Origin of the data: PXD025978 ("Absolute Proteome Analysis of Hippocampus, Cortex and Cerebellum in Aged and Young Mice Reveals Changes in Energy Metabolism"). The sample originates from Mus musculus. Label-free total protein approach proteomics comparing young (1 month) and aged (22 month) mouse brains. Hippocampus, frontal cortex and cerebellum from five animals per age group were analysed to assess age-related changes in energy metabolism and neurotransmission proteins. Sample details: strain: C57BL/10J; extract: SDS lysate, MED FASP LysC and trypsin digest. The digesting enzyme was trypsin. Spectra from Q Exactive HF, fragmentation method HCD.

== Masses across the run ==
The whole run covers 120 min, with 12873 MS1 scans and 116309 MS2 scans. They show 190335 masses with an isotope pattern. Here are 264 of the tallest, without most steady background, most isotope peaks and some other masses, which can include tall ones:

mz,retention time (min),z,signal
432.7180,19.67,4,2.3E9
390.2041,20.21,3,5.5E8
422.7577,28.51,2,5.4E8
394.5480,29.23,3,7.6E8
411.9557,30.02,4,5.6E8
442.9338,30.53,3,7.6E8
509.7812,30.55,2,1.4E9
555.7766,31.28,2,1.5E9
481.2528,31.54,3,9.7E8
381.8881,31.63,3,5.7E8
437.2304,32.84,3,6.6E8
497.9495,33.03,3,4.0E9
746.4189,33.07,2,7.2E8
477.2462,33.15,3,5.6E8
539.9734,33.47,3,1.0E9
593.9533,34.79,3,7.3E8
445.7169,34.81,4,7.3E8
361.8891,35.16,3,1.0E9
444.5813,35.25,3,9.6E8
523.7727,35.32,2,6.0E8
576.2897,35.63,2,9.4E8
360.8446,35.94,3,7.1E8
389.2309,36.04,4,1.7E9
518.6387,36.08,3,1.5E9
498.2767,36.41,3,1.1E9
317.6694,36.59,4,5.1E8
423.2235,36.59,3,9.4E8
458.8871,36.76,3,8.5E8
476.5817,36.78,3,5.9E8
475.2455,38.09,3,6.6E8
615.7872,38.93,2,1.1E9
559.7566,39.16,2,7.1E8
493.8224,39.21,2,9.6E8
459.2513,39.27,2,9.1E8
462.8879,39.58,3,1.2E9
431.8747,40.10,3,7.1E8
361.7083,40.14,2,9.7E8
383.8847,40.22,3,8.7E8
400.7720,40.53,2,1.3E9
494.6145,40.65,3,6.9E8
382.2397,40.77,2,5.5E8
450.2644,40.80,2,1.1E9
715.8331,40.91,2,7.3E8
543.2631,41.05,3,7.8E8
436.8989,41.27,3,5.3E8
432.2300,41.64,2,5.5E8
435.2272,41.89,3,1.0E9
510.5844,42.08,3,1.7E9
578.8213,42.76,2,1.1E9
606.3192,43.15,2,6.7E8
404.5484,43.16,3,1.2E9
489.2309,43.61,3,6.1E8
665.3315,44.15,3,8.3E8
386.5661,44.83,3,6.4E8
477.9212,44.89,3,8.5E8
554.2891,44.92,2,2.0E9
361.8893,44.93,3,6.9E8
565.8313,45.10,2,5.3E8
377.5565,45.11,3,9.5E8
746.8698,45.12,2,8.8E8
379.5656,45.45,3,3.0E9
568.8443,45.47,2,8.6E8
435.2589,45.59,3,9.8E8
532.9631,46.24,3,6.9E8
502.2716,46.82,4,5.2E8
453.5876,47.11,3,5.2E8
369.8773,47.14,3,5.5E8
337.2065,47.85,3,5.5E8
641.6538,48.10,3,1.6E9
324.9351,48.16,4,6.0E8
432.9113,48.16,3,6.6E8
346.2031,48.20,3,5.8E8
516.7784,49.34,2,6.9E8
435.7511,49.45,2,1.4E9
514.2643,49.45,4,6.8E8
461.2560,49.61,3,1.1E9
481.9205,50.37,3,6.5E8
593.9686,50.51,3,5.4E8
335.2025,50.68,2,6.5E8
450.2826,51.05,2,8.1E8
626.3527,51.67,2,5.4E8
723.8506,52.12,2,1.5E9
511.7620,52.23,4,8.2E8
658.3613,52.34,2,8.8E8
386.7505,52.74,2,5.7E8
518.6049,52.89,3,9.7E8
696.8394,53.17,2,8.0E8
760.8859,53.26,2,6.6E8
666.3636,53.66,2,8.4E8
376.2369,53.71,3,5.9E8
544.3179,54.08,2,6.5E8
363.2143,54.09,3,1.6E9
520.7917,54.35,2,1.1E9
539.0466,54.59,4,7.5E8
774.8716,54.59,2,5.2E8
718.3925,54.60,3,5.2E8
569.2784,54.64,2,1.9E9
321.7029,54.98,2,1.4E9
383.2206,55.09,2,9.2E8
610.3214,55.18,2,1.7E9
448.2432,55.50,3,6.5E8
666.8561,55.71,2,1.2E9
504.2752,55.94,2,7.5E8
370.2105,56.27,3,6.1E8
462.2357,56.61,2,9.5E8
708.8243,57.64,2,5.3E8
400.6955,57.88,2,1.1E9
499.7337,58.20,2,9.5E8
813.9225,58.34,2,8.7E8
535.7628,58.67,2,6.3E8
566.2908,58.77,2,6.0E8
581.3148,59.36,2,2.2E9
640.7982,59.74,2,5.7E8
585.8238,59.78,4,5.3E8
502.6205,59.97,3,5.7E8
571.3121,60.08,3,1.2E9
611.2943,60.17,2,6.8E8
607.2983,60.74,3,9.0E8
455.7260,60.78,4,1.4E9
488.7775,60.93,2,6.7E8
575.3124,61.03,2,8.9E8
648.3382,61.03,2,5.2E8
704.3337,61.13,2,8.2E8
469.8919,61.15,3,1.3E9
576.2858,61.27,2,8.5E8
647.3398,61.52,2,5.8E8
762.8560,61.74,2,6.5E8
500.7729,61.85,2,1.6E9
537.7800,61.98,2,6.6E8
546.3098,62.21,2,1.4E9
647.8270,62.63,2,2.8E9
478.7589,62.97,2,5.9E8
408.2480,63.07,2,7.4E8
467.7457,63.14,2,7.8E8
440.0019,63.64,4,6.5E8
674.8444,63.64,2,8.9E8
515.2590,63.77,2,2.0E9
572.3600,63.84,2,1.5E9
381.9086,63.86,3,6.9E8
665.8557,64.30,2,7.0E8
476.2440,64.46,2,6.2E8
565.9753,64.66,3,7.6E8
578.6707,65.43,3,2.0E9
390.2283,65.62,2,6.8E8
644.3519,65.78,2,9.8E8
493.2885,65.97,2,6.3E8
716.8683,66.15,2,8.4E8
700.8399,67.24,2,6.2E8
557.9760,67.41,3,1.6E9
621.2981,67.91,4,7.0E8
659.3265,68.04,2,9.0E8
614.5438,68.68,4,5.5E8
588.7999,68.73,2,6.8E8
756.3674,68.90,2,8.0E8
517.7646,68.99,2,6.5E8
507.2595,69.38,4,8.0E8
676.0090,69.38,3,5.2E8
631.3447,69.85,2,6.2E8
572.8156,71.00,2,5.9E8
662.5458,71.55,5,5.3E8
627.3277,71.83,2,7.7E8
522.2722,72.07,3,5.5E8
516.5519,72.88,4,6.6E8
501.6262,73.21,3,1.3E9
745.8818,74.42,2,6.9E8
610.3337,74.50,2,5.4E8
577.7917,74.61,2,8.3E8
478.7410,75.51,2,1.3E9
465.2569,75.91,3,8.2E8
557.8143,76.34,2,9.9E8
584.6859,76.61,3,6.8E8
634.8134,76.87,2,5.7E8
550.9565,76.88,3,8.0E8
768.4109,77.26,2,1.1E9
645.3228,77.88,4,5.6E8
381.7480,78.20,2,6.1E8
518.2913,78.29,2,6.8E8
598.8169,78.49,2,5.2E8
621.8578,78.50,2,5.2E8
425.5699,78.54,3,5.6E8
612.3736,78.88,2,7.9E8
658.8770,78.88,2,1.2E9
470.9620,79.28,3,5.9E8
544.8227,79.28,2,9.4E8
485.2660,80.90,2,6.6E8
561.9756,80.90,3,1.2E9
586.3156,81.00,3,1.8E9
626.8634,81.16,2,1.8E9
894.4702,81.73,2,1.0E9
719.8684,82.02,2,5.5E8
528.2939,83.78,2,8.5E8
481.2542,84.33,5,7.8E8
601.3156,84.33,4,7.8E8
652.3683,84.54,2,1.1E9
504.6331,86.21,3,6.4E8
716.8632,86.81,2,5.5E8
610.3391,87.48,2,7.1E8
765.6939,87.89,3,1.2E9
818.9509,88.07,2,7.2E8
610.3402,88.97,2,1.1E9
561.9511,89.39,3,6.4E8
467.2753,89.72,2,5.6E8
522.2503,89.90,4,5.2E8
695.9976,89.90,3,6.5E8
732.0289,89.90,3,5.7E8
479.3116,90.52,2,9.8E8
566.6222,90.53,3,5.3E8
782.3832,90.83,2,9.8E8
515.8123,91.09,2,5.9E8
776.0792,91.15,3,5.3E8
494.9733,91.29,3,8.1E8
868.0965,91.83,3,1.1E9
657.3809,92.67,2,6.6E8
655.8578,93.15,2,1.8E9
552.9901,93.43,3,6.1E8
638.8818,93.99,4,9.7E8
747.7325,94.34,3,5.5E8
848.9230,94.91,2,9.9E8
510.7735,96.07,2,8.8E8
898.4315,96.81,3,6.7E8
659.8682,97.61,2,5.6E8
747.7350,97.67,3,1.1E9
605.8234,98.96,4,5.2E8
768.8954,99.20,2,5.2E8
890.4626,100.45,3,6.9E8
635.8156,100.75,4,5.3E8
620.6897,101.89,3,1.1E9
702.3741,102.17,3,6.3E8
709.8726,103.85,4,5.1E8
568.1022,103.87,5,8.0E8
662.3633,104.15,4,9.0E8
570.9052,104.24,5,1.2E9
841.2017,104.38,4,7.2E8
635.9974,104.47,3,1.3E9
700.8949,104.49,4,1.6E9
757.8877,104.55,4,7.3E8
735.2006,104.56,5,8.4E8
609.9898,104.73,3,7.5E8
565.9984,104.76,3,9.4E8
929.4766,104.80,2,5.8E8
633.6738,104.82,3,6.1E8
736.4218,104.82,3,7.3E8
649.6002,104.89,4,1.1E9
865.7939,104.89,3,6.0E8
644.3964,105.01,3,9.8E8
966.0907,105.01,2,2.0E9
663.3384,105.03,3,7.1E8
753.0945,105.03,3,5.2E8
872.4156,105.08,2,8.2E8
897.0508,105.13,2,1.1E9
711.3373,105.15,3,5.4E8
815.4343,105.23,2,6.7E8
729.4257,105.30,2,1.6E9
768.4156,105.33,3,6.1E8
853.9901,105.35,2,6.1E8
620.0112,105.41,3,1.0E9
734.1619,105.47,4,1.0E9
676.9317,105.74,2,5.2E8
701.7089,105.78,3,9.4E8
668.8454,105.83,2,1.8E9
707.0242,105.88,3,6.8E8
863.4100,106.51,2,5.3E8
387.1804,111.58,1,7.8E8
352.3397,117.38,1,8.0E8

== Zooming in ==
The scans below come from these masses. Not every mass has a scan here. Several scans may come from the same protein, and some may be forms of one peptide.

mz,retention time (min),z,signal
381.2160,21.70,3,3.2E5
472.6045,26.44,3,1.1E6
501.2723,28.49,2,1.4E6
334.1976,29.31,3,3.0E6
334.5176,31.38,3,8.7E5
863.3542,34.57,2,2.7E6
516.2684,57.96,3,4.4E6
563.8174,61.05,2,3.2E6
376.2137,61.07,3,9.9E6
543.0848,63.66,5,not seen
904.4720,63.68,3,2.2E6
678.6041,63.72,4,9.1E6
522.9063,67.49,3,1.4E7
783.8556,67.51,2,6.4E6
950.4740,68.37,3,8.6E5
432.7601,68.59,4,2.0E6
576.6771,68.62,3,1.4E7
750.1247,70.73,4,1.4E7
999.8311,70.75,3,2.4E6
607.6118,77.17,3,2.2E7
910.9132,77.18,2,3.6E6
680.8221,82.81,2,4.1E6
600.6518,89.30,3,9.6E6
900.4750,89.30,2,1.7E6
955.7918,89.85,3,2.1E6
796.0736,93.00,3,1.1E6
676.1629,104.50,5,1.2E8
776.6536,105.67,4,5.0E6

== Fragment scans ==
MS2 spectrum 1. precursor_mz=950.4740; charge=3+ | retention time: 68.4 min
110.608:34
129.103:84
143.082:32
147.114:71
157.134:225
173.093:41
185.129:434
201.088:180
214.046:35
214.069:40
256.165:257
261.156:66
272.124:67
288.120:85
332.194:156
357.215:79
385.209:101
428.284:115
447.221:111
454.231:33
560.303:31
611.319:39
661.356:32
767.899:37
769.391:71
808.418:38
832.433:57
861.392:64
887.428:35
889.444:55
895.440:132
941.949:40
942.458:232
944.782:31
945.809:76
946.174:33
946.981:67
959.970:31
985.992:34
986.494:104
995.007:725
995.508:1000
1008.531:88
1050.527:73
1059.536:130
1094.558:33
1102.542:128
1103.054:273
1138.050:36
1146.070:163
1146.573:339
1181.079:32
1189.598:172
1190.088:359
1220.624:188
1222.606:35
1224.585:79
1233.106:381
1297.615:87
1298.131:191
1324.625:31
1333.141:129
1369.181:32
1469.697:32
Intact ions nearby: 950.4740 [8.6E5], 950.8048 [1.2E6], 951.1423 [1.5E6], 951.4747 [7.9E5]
Peptide call: LAAESSSSQPTQQRSAPDISFTIDANK (secure)
Protein: Dystrobrevin alpha (Dtna, Q9D2N4)
What each peak is: {"129.10": "y1-H2O+", "143.08": "AA internal", "147.11": "y1+", "157.13": "a2+", "173.09": "AE-CO internal", "185.13": "b2+", "201.09": "AE internal", "256.17": "b3+", "261.16": "y2+", "272.12": "AAE internal", "288.12": "AES internal", "332.19": "y3+", "357.22": "a4+", "385.21": "b4+", "447.22": "y4+", "454.23": "b5-H2O+", "560.30": "y5+", "661.36": "y6+", "767.90": "y14++", "808.42": "y7+", "861.39": "b9+", "887.43": "y16-NH3++", "895.44": "y8+", "944.78": "precursor-NH3+++", "985.99": "y18-H2O++", "986.49": "y18-NH3++", "995.01": "y18++", "995.51": "y18++ 13C", "1008.53": "y9+", "1050.53": "y19-NH3++", "1102.54": "y20++", "1146.07": "y21++", "1146.57": "y21++ 13C", "1181.08": "y22-NH3++", "1189.60": "y22++", "1220.62": "y11+", "1224.59": "y23-NH3++", "1233.11": "y23++", "1297.62": "y24++", "1324.63": "y25-NH3++", "1333.14": "y25++"}

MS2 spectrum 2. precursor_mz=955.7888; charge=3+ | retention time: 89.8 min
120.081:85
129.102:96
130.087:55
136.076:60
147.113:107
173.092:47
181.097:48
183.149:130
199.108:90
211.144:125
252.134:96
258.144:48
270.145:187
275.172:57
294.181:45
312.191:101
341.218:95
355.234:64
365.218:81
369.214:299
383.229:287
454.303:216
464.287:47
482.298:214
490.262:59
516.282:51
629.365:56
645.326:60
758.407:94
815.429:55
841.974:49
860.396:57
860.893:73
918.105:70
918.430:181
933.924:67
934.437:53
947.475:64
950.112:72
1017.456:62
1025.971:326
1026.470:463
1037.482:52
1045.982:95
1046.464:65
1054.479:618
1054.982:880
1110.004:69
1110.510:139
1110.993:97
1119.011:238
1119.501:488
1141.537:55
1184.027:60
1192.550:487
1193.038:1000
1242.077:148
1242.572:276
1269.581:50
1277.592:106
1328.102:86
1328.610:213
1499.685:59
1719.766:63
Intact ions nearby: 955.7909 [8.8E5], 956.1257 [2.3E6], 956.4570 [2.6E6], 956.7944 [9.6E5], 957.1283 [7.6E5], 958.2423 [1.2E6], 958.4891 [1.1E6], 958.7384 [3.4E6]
Peptide call: LPTAVFEGPSFGYTEQSARSCFSQQK (secure)
Protein: Dystrobrevin alpha (Dtna, Q9D2N4)
What each peak is: {"120.08": "imm. F", "129.10": "y1-H2O+", "130.09": "y1-NH3+", "136.08": "imm. Y", "147.11": "y1+", "173.09": "TA internal", "181.10": "PT-H2O internal", "183.15": "a2+", "199.11": "PT internal", "211.14": "b2+", "252.13": "PTA-H2O internal", "258.14": "y2-NH3+", "270.15": "PTA internal", "275.17": "y2+", "294.18": "b3-H2O+", "312.19": "b3+", "355.23": "a4+", "365.22": "b4-H2O+", "369.21": "PTAV internal", "383.23": "b4+", "454.30": "a5+", "464.29": "b5-H2O+", "482.30": "b5+", "490.26": "y4+", "516.28": "PTAVF internal", "629.37": "b6+", "645.33": "PTAVFE internal", "758.41": "b7+", "815.43": "b8+", "860.40": "y15++", "860.89": "y15++ 13C", "933.92": "y16++", "950.11": "precursor-NH3+++", "1017.46": "y18-NH3++", "1025.97": "y18++", "1026.47": "y18++ 13C", "1037.48": "y9-NH3+", "1045.98": "y19-NH3++", "1054.48": "y19++", "1054.98": "b20-NH3++", "1110.00": "y20-H2O++", "1110.51": "y20-H2O++ 13C", "1119.01": "y20++", "1141.54": "y10+", "1184.03": "y21-NH3++", "1192.55": "y21++", "1242.08": "y22++", "1242.57": "y22++ 13C", "1269.58": "y11+", "1277.59": "y23++", "1328.10": "y24++", "1328.61": "y24++ 13C", "1499.69": "y13+", "1719.77": "y15+"}

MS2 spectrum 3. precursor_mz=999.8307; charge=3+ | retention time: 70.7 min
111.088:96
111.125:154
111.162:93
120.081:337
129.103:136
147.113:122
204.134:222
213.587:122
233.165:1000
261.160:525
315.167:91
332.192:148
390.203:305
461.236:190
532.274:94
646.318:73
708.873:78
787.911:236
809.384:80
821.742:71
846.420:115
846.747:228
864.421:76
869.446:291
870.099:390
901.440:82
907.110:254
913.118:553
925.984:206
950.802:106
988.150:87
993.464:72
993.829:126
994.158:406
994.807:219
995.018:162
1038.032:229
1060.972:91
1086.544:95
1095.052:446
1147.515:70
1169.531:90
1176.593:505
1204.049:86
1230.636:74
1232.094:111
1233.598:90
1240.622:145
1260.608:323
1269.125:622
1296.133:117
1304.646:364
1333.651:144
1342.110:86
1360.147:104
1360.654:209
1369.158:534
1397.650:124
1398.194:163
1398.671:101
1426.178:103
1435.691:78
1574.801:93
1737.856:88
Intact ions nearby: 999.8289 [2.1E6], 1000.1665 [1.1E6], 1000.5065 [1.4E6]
Peptide call: FIEAGQYNSHLYGTSVQSVREVAEQGK (secure)
Protein: Disks large homolog 4 (Dlg4, Q62108)
What each peak is: {"120.08": "imm. F", "129.10": "y1-H2O+", "147.11": "y1+", "204.13": "y2+", "233.17": "a2+", "261.16": "b2+", "315.17": "y3-NH3+", "332.19": "y3+", "390.20": "b3+", "461.24": "b4+", "532.27": "y5+", "646.32": "b6+", "708.87": "y13++", "787.91": "y15++", "809.38": "b7+", "869.45": "y16++", "870.10": "y24+++", "925.98": "y17++", "950.80": "y26+++", "993.83": "precursor-H2O+++", "994.16": "precursor-NH3+++", "1038.03": "y19++", "1086.54": "y20-NH3++", "1095.05": "y20++", "1147.52": "b10+", "1176.59": "y21++", "1230.64": "y11+", "1232.09": "y22-NH3++", "1233.60": "b22++", "1240.62": "y22++", "1260.61": "b11+", "1269.13": "b23++", "1296.13": "y24-NH3++", "1304.65": "y24++", "1333.65": "b24++", "1360.15": "y25-H2O++", "1360.65": "y25-NH3++", "1369.16": "y25++", "1397.65": "b25++", "1426.18": "b26++", "1574.80": "y15+", "1737.86": "y16+"}

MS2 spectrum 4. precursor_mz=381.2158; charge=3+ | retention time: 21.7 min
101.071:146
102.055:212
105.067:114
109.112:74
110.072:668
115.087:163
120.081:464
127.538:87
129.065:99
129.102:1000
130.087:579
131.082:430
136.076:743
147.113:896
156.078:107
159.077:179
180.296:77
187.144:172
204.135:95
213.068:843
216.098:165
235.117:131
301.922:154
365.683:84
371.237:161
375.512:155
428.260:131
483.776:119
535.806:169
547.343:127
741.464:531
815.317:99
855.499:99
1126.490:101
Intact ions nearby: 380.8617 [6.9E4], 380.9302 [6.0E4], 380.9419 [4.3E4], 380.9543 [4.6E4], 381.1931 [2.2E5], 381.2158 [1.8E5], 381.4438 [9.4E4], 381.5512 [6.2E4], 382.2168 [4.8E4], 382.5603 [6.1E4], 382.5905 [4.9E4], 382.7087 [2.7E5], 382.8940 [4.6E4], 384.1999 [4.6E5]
Peptide call: ASQNPERIVK (secure)
Protein: Large ribosomal subunit protein mL39 (Mrpl39, Q9JKF7)
What each peak is: {"101.07": "imm. Q", "102.06": "imm. E", "129.10": "y1-H2O+", "130.09": "y1-NH3+", "131.08": "a2+", "147.11": "y1+", "159.08": "b2+", "371.24": "y6++", "428.26": "y7++", "483.78": "y8-NH3++", "535.81": "y9++", "741.46": "y6+", "855.50": "y7+"}

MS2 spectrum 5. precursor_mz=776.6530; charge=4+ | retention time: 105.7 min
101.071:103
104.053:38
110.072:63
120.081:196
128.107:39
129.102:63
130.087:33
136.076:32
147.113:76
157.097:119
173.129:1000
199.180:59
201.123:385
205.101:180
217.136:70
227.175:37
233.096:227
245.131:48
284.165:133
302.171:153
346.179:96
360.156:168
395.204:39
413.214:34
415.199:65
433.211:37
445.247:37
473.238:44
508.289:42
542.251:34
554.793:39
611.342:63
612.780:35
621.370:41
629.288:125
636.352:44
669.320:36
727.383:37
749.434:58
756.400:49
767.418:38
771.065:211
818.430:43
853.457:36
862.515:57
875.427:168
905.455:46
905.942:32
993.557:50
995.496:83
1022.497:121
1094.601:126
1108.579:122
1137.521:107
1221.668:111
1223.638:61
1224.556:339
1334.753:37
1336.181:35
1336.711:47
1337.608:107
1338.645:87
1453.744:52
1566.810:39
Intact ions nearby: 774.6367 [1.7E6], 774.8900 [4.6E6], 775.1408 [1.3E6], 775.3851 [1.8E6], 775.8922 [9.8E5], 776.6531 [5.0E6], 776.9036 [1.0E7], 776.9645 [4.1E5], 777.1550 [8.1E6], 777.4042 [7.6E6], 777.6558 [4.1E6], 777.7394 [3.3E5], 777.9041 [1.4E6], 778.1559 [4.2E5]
Peptide call: TVTMILSAVHIQPFDIISDFVFSEEHK (secure)
Protein: Lysosome-associated membrane glycoprotein 5 (Lamp5, Q9D387)
What each peak is: {"101.07": "imm. Q", "104.05": "imm. M", "110.07": "imm. H", "120.08": "imm. F", "129.10": "y1-H2O+", "130.09": "y1-NH3+", "147.11": "y1+", "173.13": "a2+", "199.18": "IL-CO internal", "201.12": "b2+", "205.10": "TM-CO internal", "217.14": "MI-CO internal", "227.18": "IL internal", "233.10": "TM internal", "245.13": "MI internal", "302.17": "b3+", "346.18": "TMI internal", "360.16": "PFD internal", "395.20": "y3-H2O+", "413.21": "y3+", "415.20": "b4-H2O+", "433.21": "b4+", "445.25": "VTMI internal", "473.24": "PFDI internal", "542.25": "y4+", "612.78": "y10++", "629.29": "y5+", "669.32": "y11++", "818.43": "b15-H2O++", "875.43": "y7+", "1022.50": "y8+", "1137.52": "y9+", "1224.56": "y10+", "1336.18": "y23++"}

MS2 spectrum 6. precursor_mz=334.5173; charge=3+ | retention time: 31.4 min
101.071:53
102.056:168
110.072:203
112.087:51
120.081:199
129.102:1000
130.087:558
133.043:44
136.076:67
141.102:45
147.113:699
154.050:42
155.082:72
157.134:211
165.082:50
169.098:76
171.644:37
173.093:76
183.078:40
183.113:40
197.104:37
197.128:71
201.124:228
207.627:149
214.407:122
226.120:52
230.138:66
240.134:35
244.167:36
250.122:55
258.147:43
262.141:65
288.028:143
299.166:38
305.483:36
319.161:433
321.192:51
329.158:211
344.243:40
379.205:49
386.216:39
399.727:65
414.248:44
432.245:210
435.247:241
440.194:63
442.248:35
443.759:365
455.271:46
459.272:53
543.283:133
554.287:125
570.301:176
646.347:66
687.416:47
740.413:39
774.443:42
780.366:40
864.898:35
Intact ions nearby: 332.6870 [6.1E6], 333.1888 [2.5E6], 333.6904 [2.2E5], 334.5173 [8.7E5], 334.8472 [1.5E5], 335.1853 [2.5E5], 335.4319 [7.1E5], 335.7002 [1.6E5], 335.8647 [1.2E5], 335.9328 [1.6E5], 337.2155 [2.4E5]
Peptide call: DGRLQIGDK (secure)
Protein: Disks large homolog 4 (Dlg4, Q62108)
What each peak is: {"101.07": "imm. Q", "112.09": "imm. R-NH3", "129.10": "y1-H2O+", "130.09": "y1-NH3+", "147.11": "y1+", "165.08": "b3++", "262.14": "y2+", "319.16": "y3+", "329.16": "b3+", "414.25": "a4+", "432.25": "y4+", "435.25": "y8-NH3++", "442.25": "b4+", "443.76": "y8++", "455.27": "GRLQ internal", "543.28": "y5-NH3+", "570.30": "b5+", "740.41": "b7+"}

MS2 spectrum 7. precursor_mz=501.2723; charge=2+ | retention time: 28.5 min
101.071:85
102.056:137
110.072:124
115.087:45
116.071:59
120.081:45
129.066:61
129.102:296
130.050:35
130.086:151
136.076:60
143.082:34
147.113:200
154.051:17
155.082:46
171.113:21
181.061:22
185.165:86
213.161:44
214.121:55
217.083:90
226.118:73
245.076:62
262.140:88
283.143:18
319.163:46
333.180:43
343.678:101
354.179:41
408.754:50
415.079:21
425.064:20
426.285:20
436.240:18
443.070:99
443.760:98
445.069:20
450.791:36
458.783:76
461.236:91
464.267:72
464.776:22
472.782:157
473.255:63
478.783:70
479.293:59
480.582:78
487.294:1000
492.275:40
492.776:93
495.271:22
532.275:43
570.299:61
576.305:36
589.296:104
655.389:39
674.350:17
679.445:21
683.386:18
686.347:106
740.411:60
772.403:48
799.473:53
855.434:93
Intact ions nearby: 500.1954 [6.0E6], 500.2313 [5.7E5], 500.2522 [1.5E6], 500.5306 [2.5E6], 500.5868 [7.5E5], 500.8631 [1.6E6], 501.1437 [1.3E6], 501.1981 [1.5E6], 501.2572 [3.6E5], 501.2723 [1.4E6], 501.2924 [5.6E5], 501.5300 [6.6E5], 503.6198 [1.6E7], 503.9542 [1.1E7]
Same neutral mass as scan 6, in a different charge state, but 3 min earlier. Shared peaks include that scan's b5+, b7+, y1+, y2+, y3+ and y8++.
Peptide call: DGRLQIGDK (secure)
Protein: Disks large homolog 4 (Dlg4, Q62108)
What each peak is: {"101.07": "imm. Q", "129.10": "y1-H2O+", "130.09": "y1-NH3+", "147.11": "y1+", "262.14": "y2+", "319.16": "y3+", "443.76": "y8++", "492.28": "precursor-H2O++", "570.30": "b5+", "655.39": "a6+", "683.39": "b6+", "740.41": "b7+", "855.43": "b8+"}

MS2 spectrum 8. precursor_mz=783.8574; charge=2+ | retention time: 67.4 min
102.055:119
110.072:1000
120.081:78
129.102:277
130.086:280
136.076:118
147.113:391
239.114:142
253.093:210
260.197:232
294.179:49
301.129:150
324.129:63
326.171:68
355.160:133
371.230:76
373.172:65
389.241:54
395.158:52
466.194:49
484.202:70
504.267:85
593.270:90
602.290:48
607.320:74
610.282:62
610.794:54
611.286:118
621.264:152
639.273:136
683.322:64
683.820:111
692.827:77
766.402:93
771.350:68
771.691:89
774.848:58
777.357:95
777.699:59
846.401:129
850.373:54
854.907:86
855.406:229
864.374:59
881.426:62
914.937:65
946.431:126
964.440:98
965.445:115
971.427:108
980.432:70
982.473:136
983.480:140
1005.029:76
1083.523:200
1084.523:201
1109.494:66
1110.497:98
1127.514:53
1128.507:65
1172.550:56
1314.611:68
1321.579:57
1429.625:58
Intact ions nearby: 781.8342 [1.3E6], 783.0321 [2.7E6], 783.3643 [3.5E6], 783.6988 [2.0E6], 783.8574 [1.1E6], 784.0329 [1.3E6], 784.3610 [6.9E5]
Peptide call: HDAATCFVDAGNAFK (secure)
Protein: Alpha-soluble NSF attachment protein (Napa, Q9DB05)
What each peak is: {"110.07": "imm. H", "120.08": "imm. F", "129.10": "y1-H2O+", "130.09": "y1-NH3+", "147.11": "y1+", "253.09": "b2+", "294.18": "y2+", "324.13": "b3+", "607.32": "y6+", "774.85": "precursor-H2O++", "1172.55": "y11+", "1314.61": "y13+", "1429.63": "y14+"}
Apparently also in the isolation window: ENGVTHPIDYHTTDYVDEIK (3+, m/z 782.70): y2+ 260.20, y3+ 389.24, y4+ 504.27, y6+ 766.40, y7+ 881.43, y8+ 982.47, y9+ 1083.52

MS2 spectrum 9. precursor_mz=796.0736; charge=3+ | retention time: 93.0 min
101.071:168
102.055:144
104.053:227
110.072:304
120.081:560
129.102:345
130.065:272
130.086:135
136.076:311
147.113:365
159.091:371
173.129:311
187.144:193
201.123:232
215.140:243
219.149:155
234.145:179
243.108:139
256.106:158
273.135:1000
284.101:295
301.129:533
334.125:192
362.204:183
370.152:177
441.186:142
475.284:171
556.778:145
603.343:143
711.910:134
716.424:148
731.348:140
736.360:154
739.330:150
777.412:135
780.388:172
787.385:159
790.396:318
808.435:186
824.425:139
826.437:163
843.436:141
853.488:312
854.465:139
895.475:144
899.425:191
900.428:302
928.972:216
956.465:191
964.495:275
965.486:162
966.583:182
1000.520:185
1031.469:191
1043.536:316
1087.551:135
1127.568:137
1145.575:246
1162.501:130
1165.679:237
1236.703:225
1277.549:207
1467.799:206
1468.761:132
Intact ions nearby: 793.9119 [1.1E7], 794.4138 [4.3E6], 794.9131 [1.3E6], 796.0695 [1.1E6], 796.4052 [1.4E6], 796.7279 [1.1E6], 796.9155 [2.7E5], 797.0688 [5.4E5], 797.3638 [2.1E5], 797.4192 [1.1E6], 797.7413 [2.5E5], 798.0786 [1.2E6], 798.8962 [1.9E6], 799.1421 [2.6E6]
Peptide call: NWSAAGNAFCQAAQLHLQLQSK (probable)
Protein: Alpha-soluble NSF attachment protein (Napa, Q9DB05)
What each peak is: {"101.07": "imm. Q", "110.07": "imm. H", "120.08": "imm. F", "129.10": "y1-H2O+", "130.09": "y1-NH3+", "147.11": "y1+", "159.09": "imm. W", "234.15": "y2+", "243.11": "AGN internal", "273.14": "a2+", "284.10": "b2-NH3+", "301.13": "b2+", "362.20": "y3+", "370.15": "b3-H2O+", "441.19": "b4-H2O+", "475.28": "y4+", "603.34": "y5+", "716.42": "y6+", "790.40": "precursor-NH3+++", "843.44": "y15++", "853.49": "y7+", "928.97": "y17++", "956.47": "b18++", "964.50": "y18++", "966.58": "y8+", "1043.54": "y20++", "1127.57": "y21-H2O++", "1165.68": "y10+", "1236.70": "y11+", "1467.80": "y13+"}

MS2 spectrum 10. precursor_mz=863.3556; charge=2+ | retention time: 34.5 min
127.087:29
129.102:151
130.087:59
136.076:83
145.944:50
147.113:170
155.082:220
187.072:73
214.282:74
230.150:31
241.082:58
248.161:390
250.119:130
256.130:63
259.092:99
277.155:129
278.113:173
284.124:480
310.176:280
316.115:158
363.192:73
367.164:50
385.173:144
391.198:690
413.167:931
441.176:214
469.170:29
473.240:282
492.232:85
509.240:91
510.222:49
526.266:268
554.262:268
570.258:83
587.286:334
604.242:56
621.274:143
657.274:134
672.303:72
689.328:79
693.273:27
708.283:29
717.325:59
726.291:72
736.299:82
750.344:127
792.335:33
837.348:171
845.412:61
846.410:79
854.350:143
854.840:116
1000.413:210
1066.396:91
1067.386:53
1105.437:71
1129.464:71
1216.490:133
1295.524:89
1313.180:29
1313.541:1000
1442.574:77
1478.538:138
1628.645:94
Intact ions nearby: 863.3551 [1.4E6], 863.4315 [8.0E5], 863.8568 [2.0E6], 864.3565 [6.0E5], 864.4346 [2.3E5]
Peptide call: PGEEPSEYTDEEDTK (secure)
Protein: Membrane-associated progesterone receptor component 2 (Pgrmc2, Q80UU9)
What each peak is: {"127.09": "a2+", "129.10": "y1-H2O+", "130.09": "y1-NH3+", "136.08": "imm. Y", "147.11": "y1+", "155.08": "b2+", "187.07": "GE internal", "230.15": "y2-H2O+", "241.08": "EE-H2O internal", "248.16": "y2+", "256.13": "a3+", "259.09": "EE internal", "284.12": "b3+", "316.12": "GEE internal", "363.19": "y3+", "385.17": "a4+", "413.17": "b4+", "492.23": "y4+", "510.22": "b5+", "604.24": "y5-NH3+", "621.27": "y5+", "657.27": "y11++", "693.27": "PSEYTD internal", "708.28": "b7-H2O+", "726.29": "b7+", "736.30": "y6+", "837.35": "y7+", "854.35": "precursor-H2O++", "854.84": "precursor-NH3++", "1000.41": "y8+", "1105.44": "b10+", "1129.46": "y9+", "1216.49": "y10+", "1295.52": "y11-H2O+", "1313.54": "y11+", "1442.57": "y12+", "1478.54": "b13+", "1628.65": "y14+"}

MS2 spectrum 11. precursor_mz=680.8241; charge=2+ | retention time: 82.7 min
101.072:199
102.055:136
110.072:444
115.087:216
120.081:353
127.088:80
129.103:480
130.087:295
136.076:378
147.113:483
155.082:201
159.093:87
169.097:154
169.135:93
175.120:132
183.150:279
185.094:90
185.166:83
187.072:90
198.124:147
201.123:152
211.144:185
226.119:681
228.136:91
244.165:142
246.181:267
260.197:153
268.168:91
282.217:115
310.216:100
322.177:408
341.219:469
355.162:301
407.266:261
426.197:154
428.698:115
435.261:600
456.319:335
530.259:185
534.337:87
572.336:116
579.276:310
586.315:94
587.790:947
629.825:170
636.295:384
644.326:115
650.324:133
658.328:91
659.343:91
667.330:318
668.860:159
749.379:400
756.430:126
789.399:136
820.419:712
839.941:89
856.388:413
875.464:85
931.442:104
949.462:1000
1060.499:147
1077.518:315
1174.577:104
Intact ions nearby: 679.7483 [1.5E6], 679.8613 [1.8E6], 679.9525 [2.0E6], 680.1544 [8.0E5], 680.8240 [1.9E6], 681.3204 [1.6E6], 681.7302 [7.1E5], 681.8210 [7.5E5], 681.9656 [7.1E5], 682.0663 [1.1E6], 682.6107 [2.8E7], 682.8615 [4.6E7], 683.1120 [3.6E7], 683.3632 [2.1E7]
Peptide call: ADPQEAINCLMR (secure)
Protein: Alpha-soluble NSF attachment protein (Napa, Q9DB05)
What each peak is: {"101.07": "imm. Q", "102.06": "imm. E", "175.12": "y1+", "187.07": "b2+", "355.16": "PQE internal", "426.20": "PQEA internal", "530.26": "y9-H2O++", "579.28": "y10-NH3++", "587.79": "y10++", "636.30": "y5+", "749.38": "y6+", "820.42": "y7+", "931.44": "y8-H2O+", "949.46": "y8+", "1060.50": "y9-NH3+", "1077.52": "y9+", "1174.58": "y10+"}

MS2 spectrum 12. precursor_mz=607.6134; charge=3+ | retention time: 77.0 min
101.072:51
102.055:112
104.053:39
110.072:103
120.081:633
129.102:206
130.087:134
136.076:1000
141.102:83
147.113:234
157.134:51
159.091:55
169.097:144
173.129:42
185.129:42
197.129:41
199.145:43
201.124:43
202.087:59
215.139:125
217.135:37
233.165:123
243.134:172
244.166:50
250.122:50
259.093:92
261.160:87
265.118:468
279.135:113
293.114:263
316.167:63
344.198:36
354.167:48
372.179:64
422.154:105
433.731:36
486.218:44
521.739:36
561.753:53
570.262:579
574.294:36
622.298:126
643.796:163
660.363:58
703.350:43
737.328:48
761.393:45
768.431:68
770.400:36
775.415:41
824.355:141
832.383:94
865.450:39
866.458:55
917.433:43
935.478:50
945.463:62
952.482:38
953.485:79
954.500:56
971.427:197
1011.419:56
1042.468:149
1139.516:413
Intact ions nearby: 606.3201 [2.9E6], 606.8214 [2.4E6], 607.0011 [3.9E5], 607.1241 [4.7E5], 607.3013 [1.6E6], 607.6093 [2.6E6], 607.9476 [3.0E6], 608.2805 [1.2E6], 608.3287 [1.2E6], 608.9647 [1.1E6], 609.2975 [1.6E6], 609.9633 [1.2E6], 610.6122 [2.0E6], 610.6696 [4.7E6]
Peptide call: YEELFPAFSDSRECK (secure)
Protein: Alpha-soluble NSF attachment protein (Napa, Q9DB05)
What each peak is: {"102.06": "imm. E", "120.08": "imm. F", "129.10": "y1-H2O+", "130.09": "y1-NH3+", "136.08": "imm. Y", "141.10": "PA-CO internal", "147.11": "y1+", "169.10": "PA internal", "215.14": "EL-CO internal", "233.17": "LF-CO internal", "243.13": "EL internal", "250.12": "y2+", "259.09": "EE internal", "261.16": "LF internal", "265.12": "a2+", "293.11": "b2+", "316.17": "FPA internal", "354.17": "EEL-H2O internal", "372.18": "EEL internal", "422.15": "b3+", "486.22": "y8++", "521.74": "y9++", "561.75": "y10-NH3++", "570.26": "y10++", "622.30": "y5+", "643.80": "y11++", "737.33": "y6+", "824.36": "y7+", "832.38": "b7-H2O+", "971.43": "y8+", "1042.47": "y9+", "1139.52": "y10+"}

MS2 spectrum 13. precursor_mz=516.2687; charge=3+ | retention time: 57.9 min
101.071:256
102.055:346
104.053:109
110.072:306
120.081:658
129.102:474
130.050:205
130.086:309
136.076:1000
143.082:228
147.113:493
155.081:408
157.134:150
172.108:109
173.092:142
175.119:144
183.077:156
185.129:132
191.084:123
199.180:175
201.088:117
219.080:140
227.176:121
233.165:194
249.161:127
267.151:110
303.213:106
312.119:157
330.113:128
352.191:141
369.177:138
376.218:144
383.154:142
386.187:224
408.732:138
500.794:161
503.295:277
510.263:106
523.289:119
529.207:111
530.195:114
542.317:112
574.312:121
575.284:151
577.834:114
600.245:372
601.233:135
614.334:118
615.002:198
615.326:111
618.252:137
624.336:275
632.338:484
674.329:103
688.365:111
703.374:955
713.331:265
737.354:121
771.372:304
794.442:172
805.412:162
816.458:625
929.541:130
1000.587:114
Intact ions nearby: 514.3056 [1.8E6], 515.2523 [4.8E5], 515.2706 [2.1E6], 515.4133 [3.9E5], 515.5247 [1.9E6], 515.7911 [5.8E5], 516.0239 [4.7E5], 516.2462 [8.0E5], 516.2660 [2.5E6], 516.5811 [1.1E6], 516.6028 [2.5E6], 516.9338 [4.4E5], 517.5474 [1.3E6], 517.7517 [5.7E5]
Peptide call: QAEAM(ox)ALLAEAERK (secure)
Protein: Alpha-soluble NSF attachment protein (Napa, Q9DB05)
What each peak is: {"101.07": "a1+", "102.06": "imm. E", "104.05": "imm. M", "129.10": "y1-H2O+", "130.09": "y1-NH3+", "147.11": "y1+", "157.13": "AL-CO internal", "172.11": "a2+", "173.09": "AE-CO internal", "183.08": "b2-NH3+", "185.13": "AL internal", "191.08": "AM(ox)-CO internal", "199.18": "LL-CO internal", "201.09": "AE internal", "219.08": "AM(ox) internal", "227.18": "LL internal", "303.21": "y2+", "312.12": "b3-NH3+", "352.19": "y6++", "383.15": "b4-NH3+", "408.73": "y7++", "500.79": "y9++", "503.30": "y4+", "510.26": "precursor-H2O+++", "529.21": "b5-H2O+", "530.20": "b5-NH3+", "574.31": "y10++", "600.25": "b6-H2O+", "601.23": "b6-NH3+", "618.25": "b6+", "632.34": "y5+", "703.37": "y6+", "713.33": "b7-H2O+", "816.46": "y7+", "929.54": "y8+", "1000.59": "y9+"}

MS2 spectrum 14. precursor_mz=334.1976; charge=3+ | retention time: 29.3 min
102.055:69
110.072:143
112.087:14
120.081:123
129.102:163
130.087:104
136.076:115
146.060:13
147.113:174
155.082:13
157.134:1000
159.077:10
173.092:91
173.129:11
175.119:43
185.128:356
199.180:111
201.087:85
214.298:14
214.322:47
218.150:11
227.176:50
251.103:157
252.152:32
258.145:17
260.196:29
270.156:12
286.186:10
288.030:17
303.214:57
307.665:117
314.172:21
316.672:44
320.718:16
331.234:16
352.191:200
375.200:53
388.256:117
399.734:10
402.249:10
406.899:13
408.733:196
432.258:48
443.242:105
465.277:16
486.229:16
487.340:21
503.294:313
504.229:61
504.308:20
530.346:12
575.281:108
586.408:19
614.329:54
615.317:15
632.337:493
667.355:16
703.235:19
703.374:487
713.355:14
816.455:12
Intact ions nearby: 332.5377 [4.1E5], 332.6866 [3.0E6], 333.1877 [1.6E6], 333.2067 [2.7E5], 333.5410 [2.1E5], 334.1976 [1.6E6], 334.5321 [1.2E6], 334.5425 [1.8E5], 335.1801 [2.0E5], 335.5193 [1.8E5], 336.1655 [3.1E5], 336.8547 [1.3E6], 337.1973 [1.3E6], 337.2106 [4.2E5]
Relative to scan 13, the neutral mass is about 546.21 Da lighter. Recurring here: scan 13's y1+, y2+, y4+, y5+, y6+, y6++, y7+ and y7++.
Peptide call: ALLAEAERK (secure)
Protein: Alpha-soluble NSF attachment protein (Napa, Q9DB05)
What each peak is: {"102.06": "imm. E", "112.09": "imm. R-NH3", "129.10": "y1-H2O+", "130.09": "y1-NH3+", "147.11": "y1+", "157.13": "a2+", "173.09": "AE-CO internal", "185.13": "b2+", "199.18": "LL-CO internal", "201.09": "AE internal", "227.18": "LL internal", "252.15": "y4++", "286.19": "y2-NH3+", "303.21": "y2+", "307.67": "y5-H2O++", "314.17": "LAE internal", "316.67": "y5++", "352.19": "y6++", "408.73": "y7++", "432.26": "y3+", "465.28": "y8++", "486.23": "EAER internal", "503.29": "y4+", "614.33": "y5-H2O+", "632.34": "y5+", "703.37": "y6+", "816.46": "y7+"}

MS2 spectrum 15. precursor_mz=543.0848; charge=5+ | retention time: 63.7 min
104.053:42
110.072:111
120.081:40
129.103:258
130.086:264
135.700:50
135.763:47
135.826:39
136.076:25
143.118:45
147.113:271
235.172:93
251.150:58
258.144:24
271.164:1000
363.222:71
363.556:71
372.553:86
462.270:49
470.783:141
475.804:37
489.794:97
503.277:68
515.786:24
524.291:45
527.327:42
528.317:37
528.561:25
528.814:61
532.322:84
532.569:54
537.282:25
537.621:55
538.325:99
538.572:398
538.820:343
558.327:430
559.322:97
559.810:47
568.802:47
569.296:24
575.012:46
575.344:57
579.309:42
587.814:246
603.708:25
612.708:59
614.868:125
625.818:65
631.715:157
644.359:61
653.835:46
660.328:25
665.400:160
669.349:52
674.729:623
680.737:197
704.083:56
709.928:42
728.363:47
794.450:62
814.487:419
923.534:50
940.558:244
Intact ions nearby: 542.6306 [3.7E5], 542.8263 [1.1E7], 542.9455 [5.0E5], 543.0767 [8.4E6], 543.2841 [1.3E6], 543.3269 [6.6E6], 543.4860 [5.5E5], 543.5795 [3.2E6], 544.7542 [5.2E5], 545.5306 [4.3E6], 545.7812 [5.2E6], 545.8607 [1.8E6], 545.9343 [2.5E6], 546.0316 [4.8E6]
Peptide call: IHDLREQLMNSSLGSGTASLRSNPK (probable)
Protein: Disks large homolog 4 (Dlg4, Q62108)
What each peak is: {"104.05": "imm. M", "110.07": "imm. H", "129.10": "y1-H2O+", "130.09": "y1-NH3+", "147.11": "y1+", "251.15": "b2+", "503.28": "b8++", "515.79": "y10++", "568.80": "b9++", "579.31": "y12-NH3++", "587.81": "y12++", "625.82": "b10++", "644.36": "y13++", "660.33": "b11-H2O++"}

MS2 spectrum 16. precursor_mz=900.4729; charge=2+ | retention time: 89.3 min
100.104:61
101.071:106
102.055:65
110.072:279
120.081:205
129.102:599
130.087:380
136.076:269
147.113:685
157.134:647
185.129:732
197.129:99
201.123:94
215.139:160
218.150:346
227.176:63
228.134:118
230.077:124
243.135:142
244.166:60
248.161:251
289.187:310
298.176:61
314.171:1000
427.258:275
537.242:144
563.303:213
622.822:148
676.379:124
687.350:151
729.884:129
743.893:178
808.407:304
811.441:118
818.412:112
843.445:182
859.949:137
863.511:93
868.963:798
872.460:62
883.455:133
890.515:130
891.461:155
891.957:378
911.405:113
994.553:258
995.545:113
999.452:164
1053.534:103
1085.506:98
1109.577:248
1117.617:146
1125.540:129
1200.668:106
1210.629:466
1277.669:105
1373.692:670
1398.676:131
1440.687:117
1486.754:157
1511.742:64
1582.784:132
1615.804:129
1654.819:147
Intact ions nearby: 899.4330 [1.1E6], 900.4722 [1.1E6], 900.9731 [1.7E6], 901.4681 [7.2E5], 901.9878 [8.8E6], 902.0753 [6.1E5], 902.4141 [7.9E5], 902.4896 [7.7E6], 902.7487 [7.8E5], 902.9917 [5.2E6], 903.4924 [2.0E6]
Peptide call: AIEIYTDMGRFTIAAK (secure)
Protein: Alpha-soluble NSF attachment protein (Napa, Q9DB05)
What each peak is: {"102.06": "imm. E", "120.08": "imm. F", "129.10": "y1-H2O+", "130.09": "y1-NH3+", "136.08": "imm. Y", "147.11": "y1+", "157.13": "a2+", "185.13": "b2+", "197.13": "TI-H2O internal", "201.12": "y2-NH3+", "215.14": "TI internal", "218.15": "y2+", "243.14": "IE internal", "289.19": "y3+", "314.17": "b3+", "427.26": "b4+", "687.35": "y12++", "743.89": "y13++", "808.41": "y14++", "818.41": "b15-H2O++", "863.51": "y8+", "891.46": "precursor-H2O++", "891.96": "precursor-NH3++", "994.55": "y9+", "1109.58": "y10+", "1210.63": "y11+", "1373.69": "y12+", "1398.68": "b12+", "1511.74": "b13+", "1582.78": "b14+", "1615.80": "y14+"}

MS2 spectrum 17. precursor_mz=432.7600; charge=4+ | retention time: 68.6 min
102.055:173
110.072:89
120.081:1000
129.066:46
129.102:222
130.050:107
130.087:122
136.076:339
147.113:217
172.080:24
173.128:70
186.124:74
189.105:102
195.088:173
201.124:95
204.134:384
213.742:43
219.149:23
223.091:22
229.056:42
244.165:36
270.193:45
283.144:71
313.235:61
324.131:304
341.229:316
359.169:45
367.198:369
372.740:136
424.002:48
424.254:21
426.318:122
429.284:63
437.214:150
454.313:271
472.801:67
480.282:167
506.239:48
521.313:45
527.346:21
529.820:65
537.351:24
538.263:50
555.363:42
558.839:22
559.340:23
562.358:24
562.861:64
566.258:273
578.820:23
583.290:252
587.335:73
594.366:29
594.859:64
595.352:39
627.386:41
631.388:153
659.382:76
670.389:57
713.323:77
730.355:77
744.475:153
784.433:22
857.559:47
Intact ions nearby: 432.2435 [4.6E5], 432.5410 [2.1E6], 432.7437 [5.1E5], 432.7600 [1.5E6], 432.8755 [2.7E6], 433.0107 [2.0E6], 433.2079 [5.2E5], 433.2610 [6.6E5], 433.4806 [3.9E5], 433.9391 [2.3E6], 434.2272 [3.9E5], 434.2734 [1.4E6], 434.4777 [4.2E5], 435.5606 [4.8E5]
Peptide call: RIALTDNSLIARSLGK (secure)
Protein: Large ribosomal subunit protein uL30 (Rpl7, P14148)
What each peak is: {"129.10": "y1-H2O+", "130.09": "y1-NH3+", "147.11": "y1+", "186.12": "y2-H2O+", "204.13": "y2+", "219.15": "b4-NH3++", "270.19": "b2+", "313.24": "a3+", "341.23": "b3+", "372.74": "y7++", "426.32": "a4+", "429.28": "y8++", "454.31": "b4+", "472.80": "y9++", "521.31": "y10-NH3++", "529.82": "y10++", "537.35": "b5-H2O+", "555.36": "b5+", "578.82": "y11-NH3++", "587.34": "y11++", "631.39": "y6+", "670.39": "b6+", "744.48": "y7+", "784.43": "b7+", "857.56": "y8+"}
Apparently also in the isolation window: GHELEFCLYGK (3+, m/z 432.54): b2+ 195.09, b3+ 324.13, y3+ 367.20, b4+ 437.21, y4+ 480.28, b5+ 566.26, y5+ 583.29, b6+ 713.32, y6+ 730.36

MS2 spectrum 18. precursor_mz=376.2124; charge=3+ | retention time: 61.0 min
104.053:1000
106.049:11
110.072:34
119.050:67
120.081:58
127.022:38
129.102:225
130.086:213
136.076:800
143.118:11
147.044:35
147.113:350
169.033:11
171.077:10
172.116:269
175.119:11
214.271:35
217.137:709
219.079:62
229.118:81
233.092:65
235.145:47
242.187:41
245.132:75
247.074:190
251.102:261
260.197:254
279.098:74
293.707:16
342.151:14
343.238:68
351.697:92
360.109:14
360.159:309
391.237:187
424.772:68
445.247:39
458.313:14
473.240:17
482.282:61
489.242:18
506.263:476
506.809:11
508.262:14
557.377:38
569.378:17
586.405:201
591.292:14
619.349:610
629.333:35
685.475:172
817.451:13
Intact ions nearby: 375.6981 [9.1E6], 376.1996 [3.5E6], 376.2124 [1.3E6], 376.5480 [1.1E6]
Peptide call: YDYVGRLLK (secure)
Protein: Membrane-associated progesterone receptor component 2 (Pgrmc2, Q80UU9)
What each peak is: {"129.10": "y1-H2O+", "130.09": "y1-NH3+", "136.08": "imm. Y", "147.11": "y1+", "242.19": "y2-H2O+", "251.10": "a2+", "260.20": "y2+", "279.10": "b2+", "293.71": "y5++", "343.24": "y6++", "424.77": "y7++", "482.28": "y8++", "569.38": "y5-NH3+", "586.41": "y5+", "685.48": "y6+"}

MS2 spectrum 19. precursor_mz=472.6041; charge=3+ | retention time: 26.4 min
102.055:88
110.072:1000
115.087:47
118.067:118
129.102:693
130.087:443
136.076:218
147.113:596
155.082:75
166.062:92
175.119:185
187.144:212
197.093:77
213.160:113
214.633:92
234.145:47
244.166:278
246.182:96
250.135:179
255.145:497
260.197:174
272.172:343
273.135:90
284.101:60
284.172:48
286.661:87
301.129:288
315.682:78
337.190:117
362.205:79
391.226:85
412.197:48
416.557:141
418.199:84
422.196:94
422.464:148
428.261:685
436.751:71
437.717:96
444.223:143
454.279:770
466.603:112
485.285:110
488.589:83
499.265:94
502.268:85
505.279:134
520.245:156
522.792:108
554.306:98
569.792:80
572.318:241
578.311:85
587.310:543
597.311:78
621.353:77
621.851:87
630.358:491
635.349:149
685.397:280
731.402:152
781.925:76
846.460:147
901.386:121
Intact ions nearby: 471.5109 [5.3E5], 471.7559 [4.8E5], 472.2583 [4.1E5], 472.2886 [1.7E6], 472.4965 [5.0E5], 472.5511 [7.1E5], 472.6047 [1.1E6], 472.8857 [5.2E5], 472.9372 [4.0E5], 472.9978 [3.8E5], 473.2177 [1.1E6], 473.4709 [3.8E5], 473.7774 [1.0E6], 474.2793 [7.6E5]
Peptide call: SRQLSLTPRTEK (probable)
Protein: Large ribosomal subunit protein mL39 (Mrpl39, Q9JKF7)
What each peak is: {"102.06": "imm. E", "129.10": "y1-H2O+", "130.09": "y1-NH3+", "147.11": "y1+", "234.15": "b4-H2O++", "286.66": "b5++", "315.68": "y5++", "466.60": "precursor-H2O+++", "485.29": "b4+", "554.31": "b5-H2O+", "572.32": "b5+", "630.36": "y5+", "635.35": "b11++", "685.40": "b6+", "731.40": "y6+"}

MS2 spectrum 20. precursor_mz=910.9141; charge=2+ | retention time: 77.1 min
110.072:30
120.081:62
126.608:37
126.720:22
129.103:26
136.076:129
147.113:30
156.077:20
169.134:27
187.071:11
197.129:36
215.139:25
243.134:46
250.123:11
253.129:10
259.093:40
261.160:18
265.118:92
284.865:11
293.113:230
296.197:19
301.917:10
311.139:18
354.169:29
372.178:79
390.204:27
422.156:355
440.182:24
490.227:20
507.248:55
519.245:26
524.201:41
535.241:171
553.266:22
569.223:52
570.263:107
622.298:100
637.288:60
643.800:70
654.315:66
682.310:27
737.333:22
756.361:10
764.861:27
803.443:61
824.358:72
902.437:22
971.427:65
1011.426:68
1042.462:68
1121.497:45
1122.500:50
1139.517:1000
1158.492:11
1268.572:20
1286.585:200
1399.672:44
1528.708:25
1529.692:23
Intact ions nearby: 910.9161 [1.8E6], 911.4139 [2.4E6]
Same neutral mass as scan 12, in a different charge state and at about the same time. Shared peaks include scan 12's y5+, y6+, y7+, y8+, y9+, y10+, y10++ and y11++.
Peptide call: YEELFPAFSDSRECK (secure)
Protein: Alpha-soluble NSF attachment protein (Napa, Q9DB05)
What each peak is: {"120.08": "imm. F", "129.10": "y1-H2O+", "136.08": "imm. Y", "147.11": "y1+", "215.14": "EL-CO internal", "243.13": "EL internal", "250.12": "y2+", "259.09": "EE internal", "261.16": "LF internal", "265.12": "a2+", "293.11": "b2+", "354.17": "EEL-H2O internal", "372.18": "EEL internal", "390.20": "ELF internal", "422.16": "b3+", "507.25": "a4+", "519.25": "EELF internal", "535.24": "b4+", "570.26": "y10++", "622.30": "y5+", "643.80": "y11++", "654.32": "a5+", "682.31": "b5+", "737.33": "y6+", "764.86": "y13++", "824.36": "y7+", "971.43": "y8+", "1042.46": "y9+", "1121.50": "y10-H2O+", "1122.50": "y10-NH3+", "1139.52": "y10+", "1286.59": "y11+", "1399.67": "y12+", "1528.71": "y13+"}

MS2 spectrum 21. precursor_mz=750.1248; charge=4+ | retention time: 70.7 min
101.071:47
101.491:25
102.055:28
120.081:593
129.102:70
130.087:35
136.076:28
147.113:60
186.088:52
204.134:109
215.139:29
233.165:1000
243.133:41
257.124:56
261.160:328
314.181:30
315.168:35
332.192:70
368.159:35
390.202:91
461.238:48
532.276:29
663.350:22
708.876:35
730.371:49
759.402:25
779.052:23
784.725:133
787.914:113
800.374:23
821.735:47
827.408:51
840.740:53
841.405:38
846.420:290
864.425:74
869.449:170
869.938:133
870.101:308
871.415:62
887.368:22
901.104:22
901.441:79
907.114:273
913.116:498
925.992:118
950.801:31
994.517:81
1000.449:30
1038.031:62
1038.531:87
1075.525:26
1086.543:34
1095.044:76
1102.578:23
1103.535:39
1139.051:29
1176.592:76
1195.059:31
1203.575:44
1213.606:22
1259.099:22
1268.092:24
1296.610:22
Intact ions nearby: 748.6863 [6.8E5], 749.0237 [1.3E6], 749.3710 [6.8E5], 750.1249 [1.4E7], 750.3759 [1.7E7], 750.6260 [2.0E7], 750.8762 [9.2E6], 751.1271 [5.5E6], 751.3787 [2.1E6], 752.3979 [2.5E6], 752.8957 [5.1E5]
Same neutral mass as scan 3, in a different charge state and at about the same time. The peaks in common include that scan's y15++, y16++, y17++, y19++, y20++, y21++, y24+++ and y26+++.
Peptide call: FIEAGQYNSHLYGTSVQSVREVAEQGK (secure)
Protein: Disks large homolog 4 (Dlg4, Q62108)
What each peak is: {"101.07": "imm. Q", "102.06": "imm. E", "120.08": "imm. F", "129.10": "y1-H2O+", "130.09": "y1-NH3+", "136.08": "imm. Y", "147.11": "y1+", "186.09": "GQ internal", "204.13": "y2+", "215.14": "IE-CO internal", "233.17": "a2+", "243.13": "IE internal", "257.12": "AGQ internal", "261.16": "b2+", "314.18": "y3-H2O+", "315.17": "y3-NH3+", "332.19": "y3+", "390.20": "b3+", "461.24": "b4+", "532.28": "y5+", "663.35": "y18+++", "708.88": "y13++", "730.37": "y20+++", "759.40": "y14++", "784.73": "y21+++", "787.91": "y15++", "827.41": "y22+++", "846.42": "b23+++", "869.45": "y16++", "870.10": "y24+++", "913.12": "y25+++", "925.99": "y17++", "950.80": "y26+++", "994.52": "y18++", "1038.03": "y19++", "1038.53": "y19++ 13C", "1086.54": "y20-NH3++", "1095.04": "y20++", "1102.58": "y10+", "1176.59": "y21++", "1213.61": "y11-NH3+"}

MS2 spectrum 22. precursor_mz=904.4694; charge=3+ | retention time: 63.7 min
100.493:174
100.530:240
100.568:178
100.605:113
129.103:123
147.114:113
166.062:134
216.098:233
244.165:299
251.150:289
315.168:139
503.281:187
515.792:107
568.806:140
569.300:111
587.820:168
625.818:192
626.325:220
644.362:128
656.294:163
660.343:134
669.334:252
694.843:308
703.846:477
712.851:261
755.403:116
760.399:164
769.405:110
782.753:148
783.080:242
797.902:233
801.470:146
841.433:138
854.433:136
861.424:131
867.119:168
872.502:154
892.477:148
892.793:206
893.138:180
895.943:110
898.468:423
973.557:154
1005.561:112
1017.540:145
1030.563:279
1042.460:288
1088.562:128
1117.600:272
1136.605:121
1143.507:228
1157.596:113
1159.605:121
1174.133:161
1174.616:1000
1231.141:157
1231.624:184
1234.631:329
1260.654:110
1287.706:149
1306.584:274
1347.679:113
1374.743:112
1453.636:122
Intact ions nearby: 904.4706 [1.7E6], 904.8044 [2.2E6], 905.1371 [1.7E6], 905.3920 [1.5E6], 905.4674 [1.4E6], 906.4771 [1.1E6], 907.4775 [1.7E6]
The same neutral mass as scan 15, in a different charge state and at about the same time. The peaks in common include scan 15's b2+, b8++, b9++, b10++, y1+, y10++, y12++ and y13++.
Peptide call: IHDLREQLMNSSLGSGTASLRSNPK (secure)
Protein: Disks large homolog 4 (Dlg4, Q62108)
What each peak is: {"129.10": "y1-H2O+", "147.11": "y1+", "244.17": "y2+", "251.15": "b2+", "315.17": "LGSG internal", "503.28": "b8++", "515.79": "y10++", "568.81": "b9++", "587.82": "y12++", "625.82": "b10++", "626.33": "b10++ 13C", "644.36": "y13++", "660.34": "b11-H2O++", "669.33": "b11++", "703.85": "b12-H2O++", "712.85": "b12++", "760.40": "b13-H2O++", "769.41": "b13++", "782.75": "y22+++", "797.90": "b14++", "801.47": "y7+", "841.43": "b15++", "861.42": "b16-NH3++", "872.50": "y8+", "892.48": "b7+", "898.47": "precursor-H2O+++", "973.56": "y9+", "1005.56": "b8+", "1030.56": "y10+", "1117.60": "y11+", "1136.61": "b9+", "1157.60": "y12-NH3+", "1174.62": "y12+", "1231.14": "y23++", "1234.63": "b23++", "1287.71": "y13+", "1374.74": "y14+"}

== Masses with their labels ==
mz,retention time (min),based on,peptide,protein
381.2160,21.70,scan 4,ASQNPERIVK,Mrpl39
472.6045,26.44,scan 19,SRQLSLTPRTEK,Mrpl39
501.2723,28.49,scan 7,DGRLQIGDK,Dlg4
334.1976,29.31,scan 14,ALLAEAERK,Napa
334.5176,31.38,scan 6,DGRLQIGDK,Dlg4
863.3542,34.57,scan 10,PGEEPSEYTDEEDTK,Pgrmc2
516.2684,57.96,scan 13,QAEAM(ox)ALLAEAERK,Napa
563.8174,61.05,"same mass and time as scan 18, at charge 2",YDYVGRLLK,Pgrmc2
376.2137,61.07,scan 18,YDYVGRLLK,Pgrmc2
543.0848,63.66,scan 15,IHDLREQLMNSSLGSGTASLRSNPK,Dlg4
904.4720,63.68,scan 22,IHDLREQLMNSSLGSGTASLRSNPK,Dlg4
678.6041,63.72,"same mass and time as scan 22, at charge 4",IHDLREQLMNSSLGSGTASLRSNPK,Dlg4
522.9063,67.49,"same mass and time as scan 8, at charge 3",HDAATCFVDAGNAFK,Napa
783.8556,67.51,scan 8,HDAATCFVDAGNAFK,Napa
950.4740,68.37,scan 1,LAAESSSSQPTQQRSAPDISFTIDANK,Dtna
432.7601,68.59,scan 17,RIALTDNSLIARSLGK,Rpl7
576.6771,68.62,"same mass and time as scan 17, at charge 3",RIALTDNSLIARSLGK,Rpl7
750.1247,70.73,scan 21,FIEAGQYNSHLYGTSVQSVREVAEQGK,Dlg4
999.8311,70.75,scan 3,FIEAGQYNSHLYGTSVQSVREVAEQGK,Dlg4
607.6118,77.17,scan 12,YEELFPAFSDSRECK,Napa
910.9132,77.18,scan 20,YEELFPAFSDSRECK,Napa
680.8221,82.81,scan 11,ADPQEAINCLMR,Napa
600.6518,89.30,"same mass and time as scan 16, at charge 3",AIEIYTDMGRFTIAAK,Napa
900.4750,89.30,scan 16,AIEIYTDMGRFTIAAK,Napa
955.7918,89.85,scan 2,LPTAVFEGPSFGYTEQSARSCFSQQK,Dtna
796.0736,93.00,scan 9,NWSAAGNAFCQAAQLHLQLQSK,Napa
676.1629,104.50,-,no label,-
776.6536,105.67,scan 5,TVTMILSAVHIQPFDIISDFVFSEEHK,Lamp5

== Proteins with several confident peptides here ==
- Scans 1 and 2: 2 peptides of Dystrobrevin alpha (Dtna, Q9D2N4). These scans cover residues 177-202 and 441-467 of its 746 residues.
- Scans 3, 6, 7, 15, 21 and 22: 3 peptides of Disks large homolog 4 (Dlg4, Q62108). These scans cover residues 203-211, 404-428 and 598-624 of its 724 residues.
- Scans 4 and 19: 2 peptides of Large ribosomal subunit protein mL39 (Mrpl39, Q9JKF7). These scans cover residues 50-61 and 241-250 of its 336 residues.
- Scans 8, 9, 11, 12, 13, 14, 16 and 20: 7 peptides of Alpha-soluble NSF attachment protein (Napa, Q9DB05). These scans cover residues 7-20, 57-93, 95-122 and 228-242 of its 295 residues.
- Scans 10 and 18: 2 peptides of Membrane-associated progesterone receptor component 2 (Pgrmc2, Q80UU9). These scans cover residues 188-211 of its 217 residues.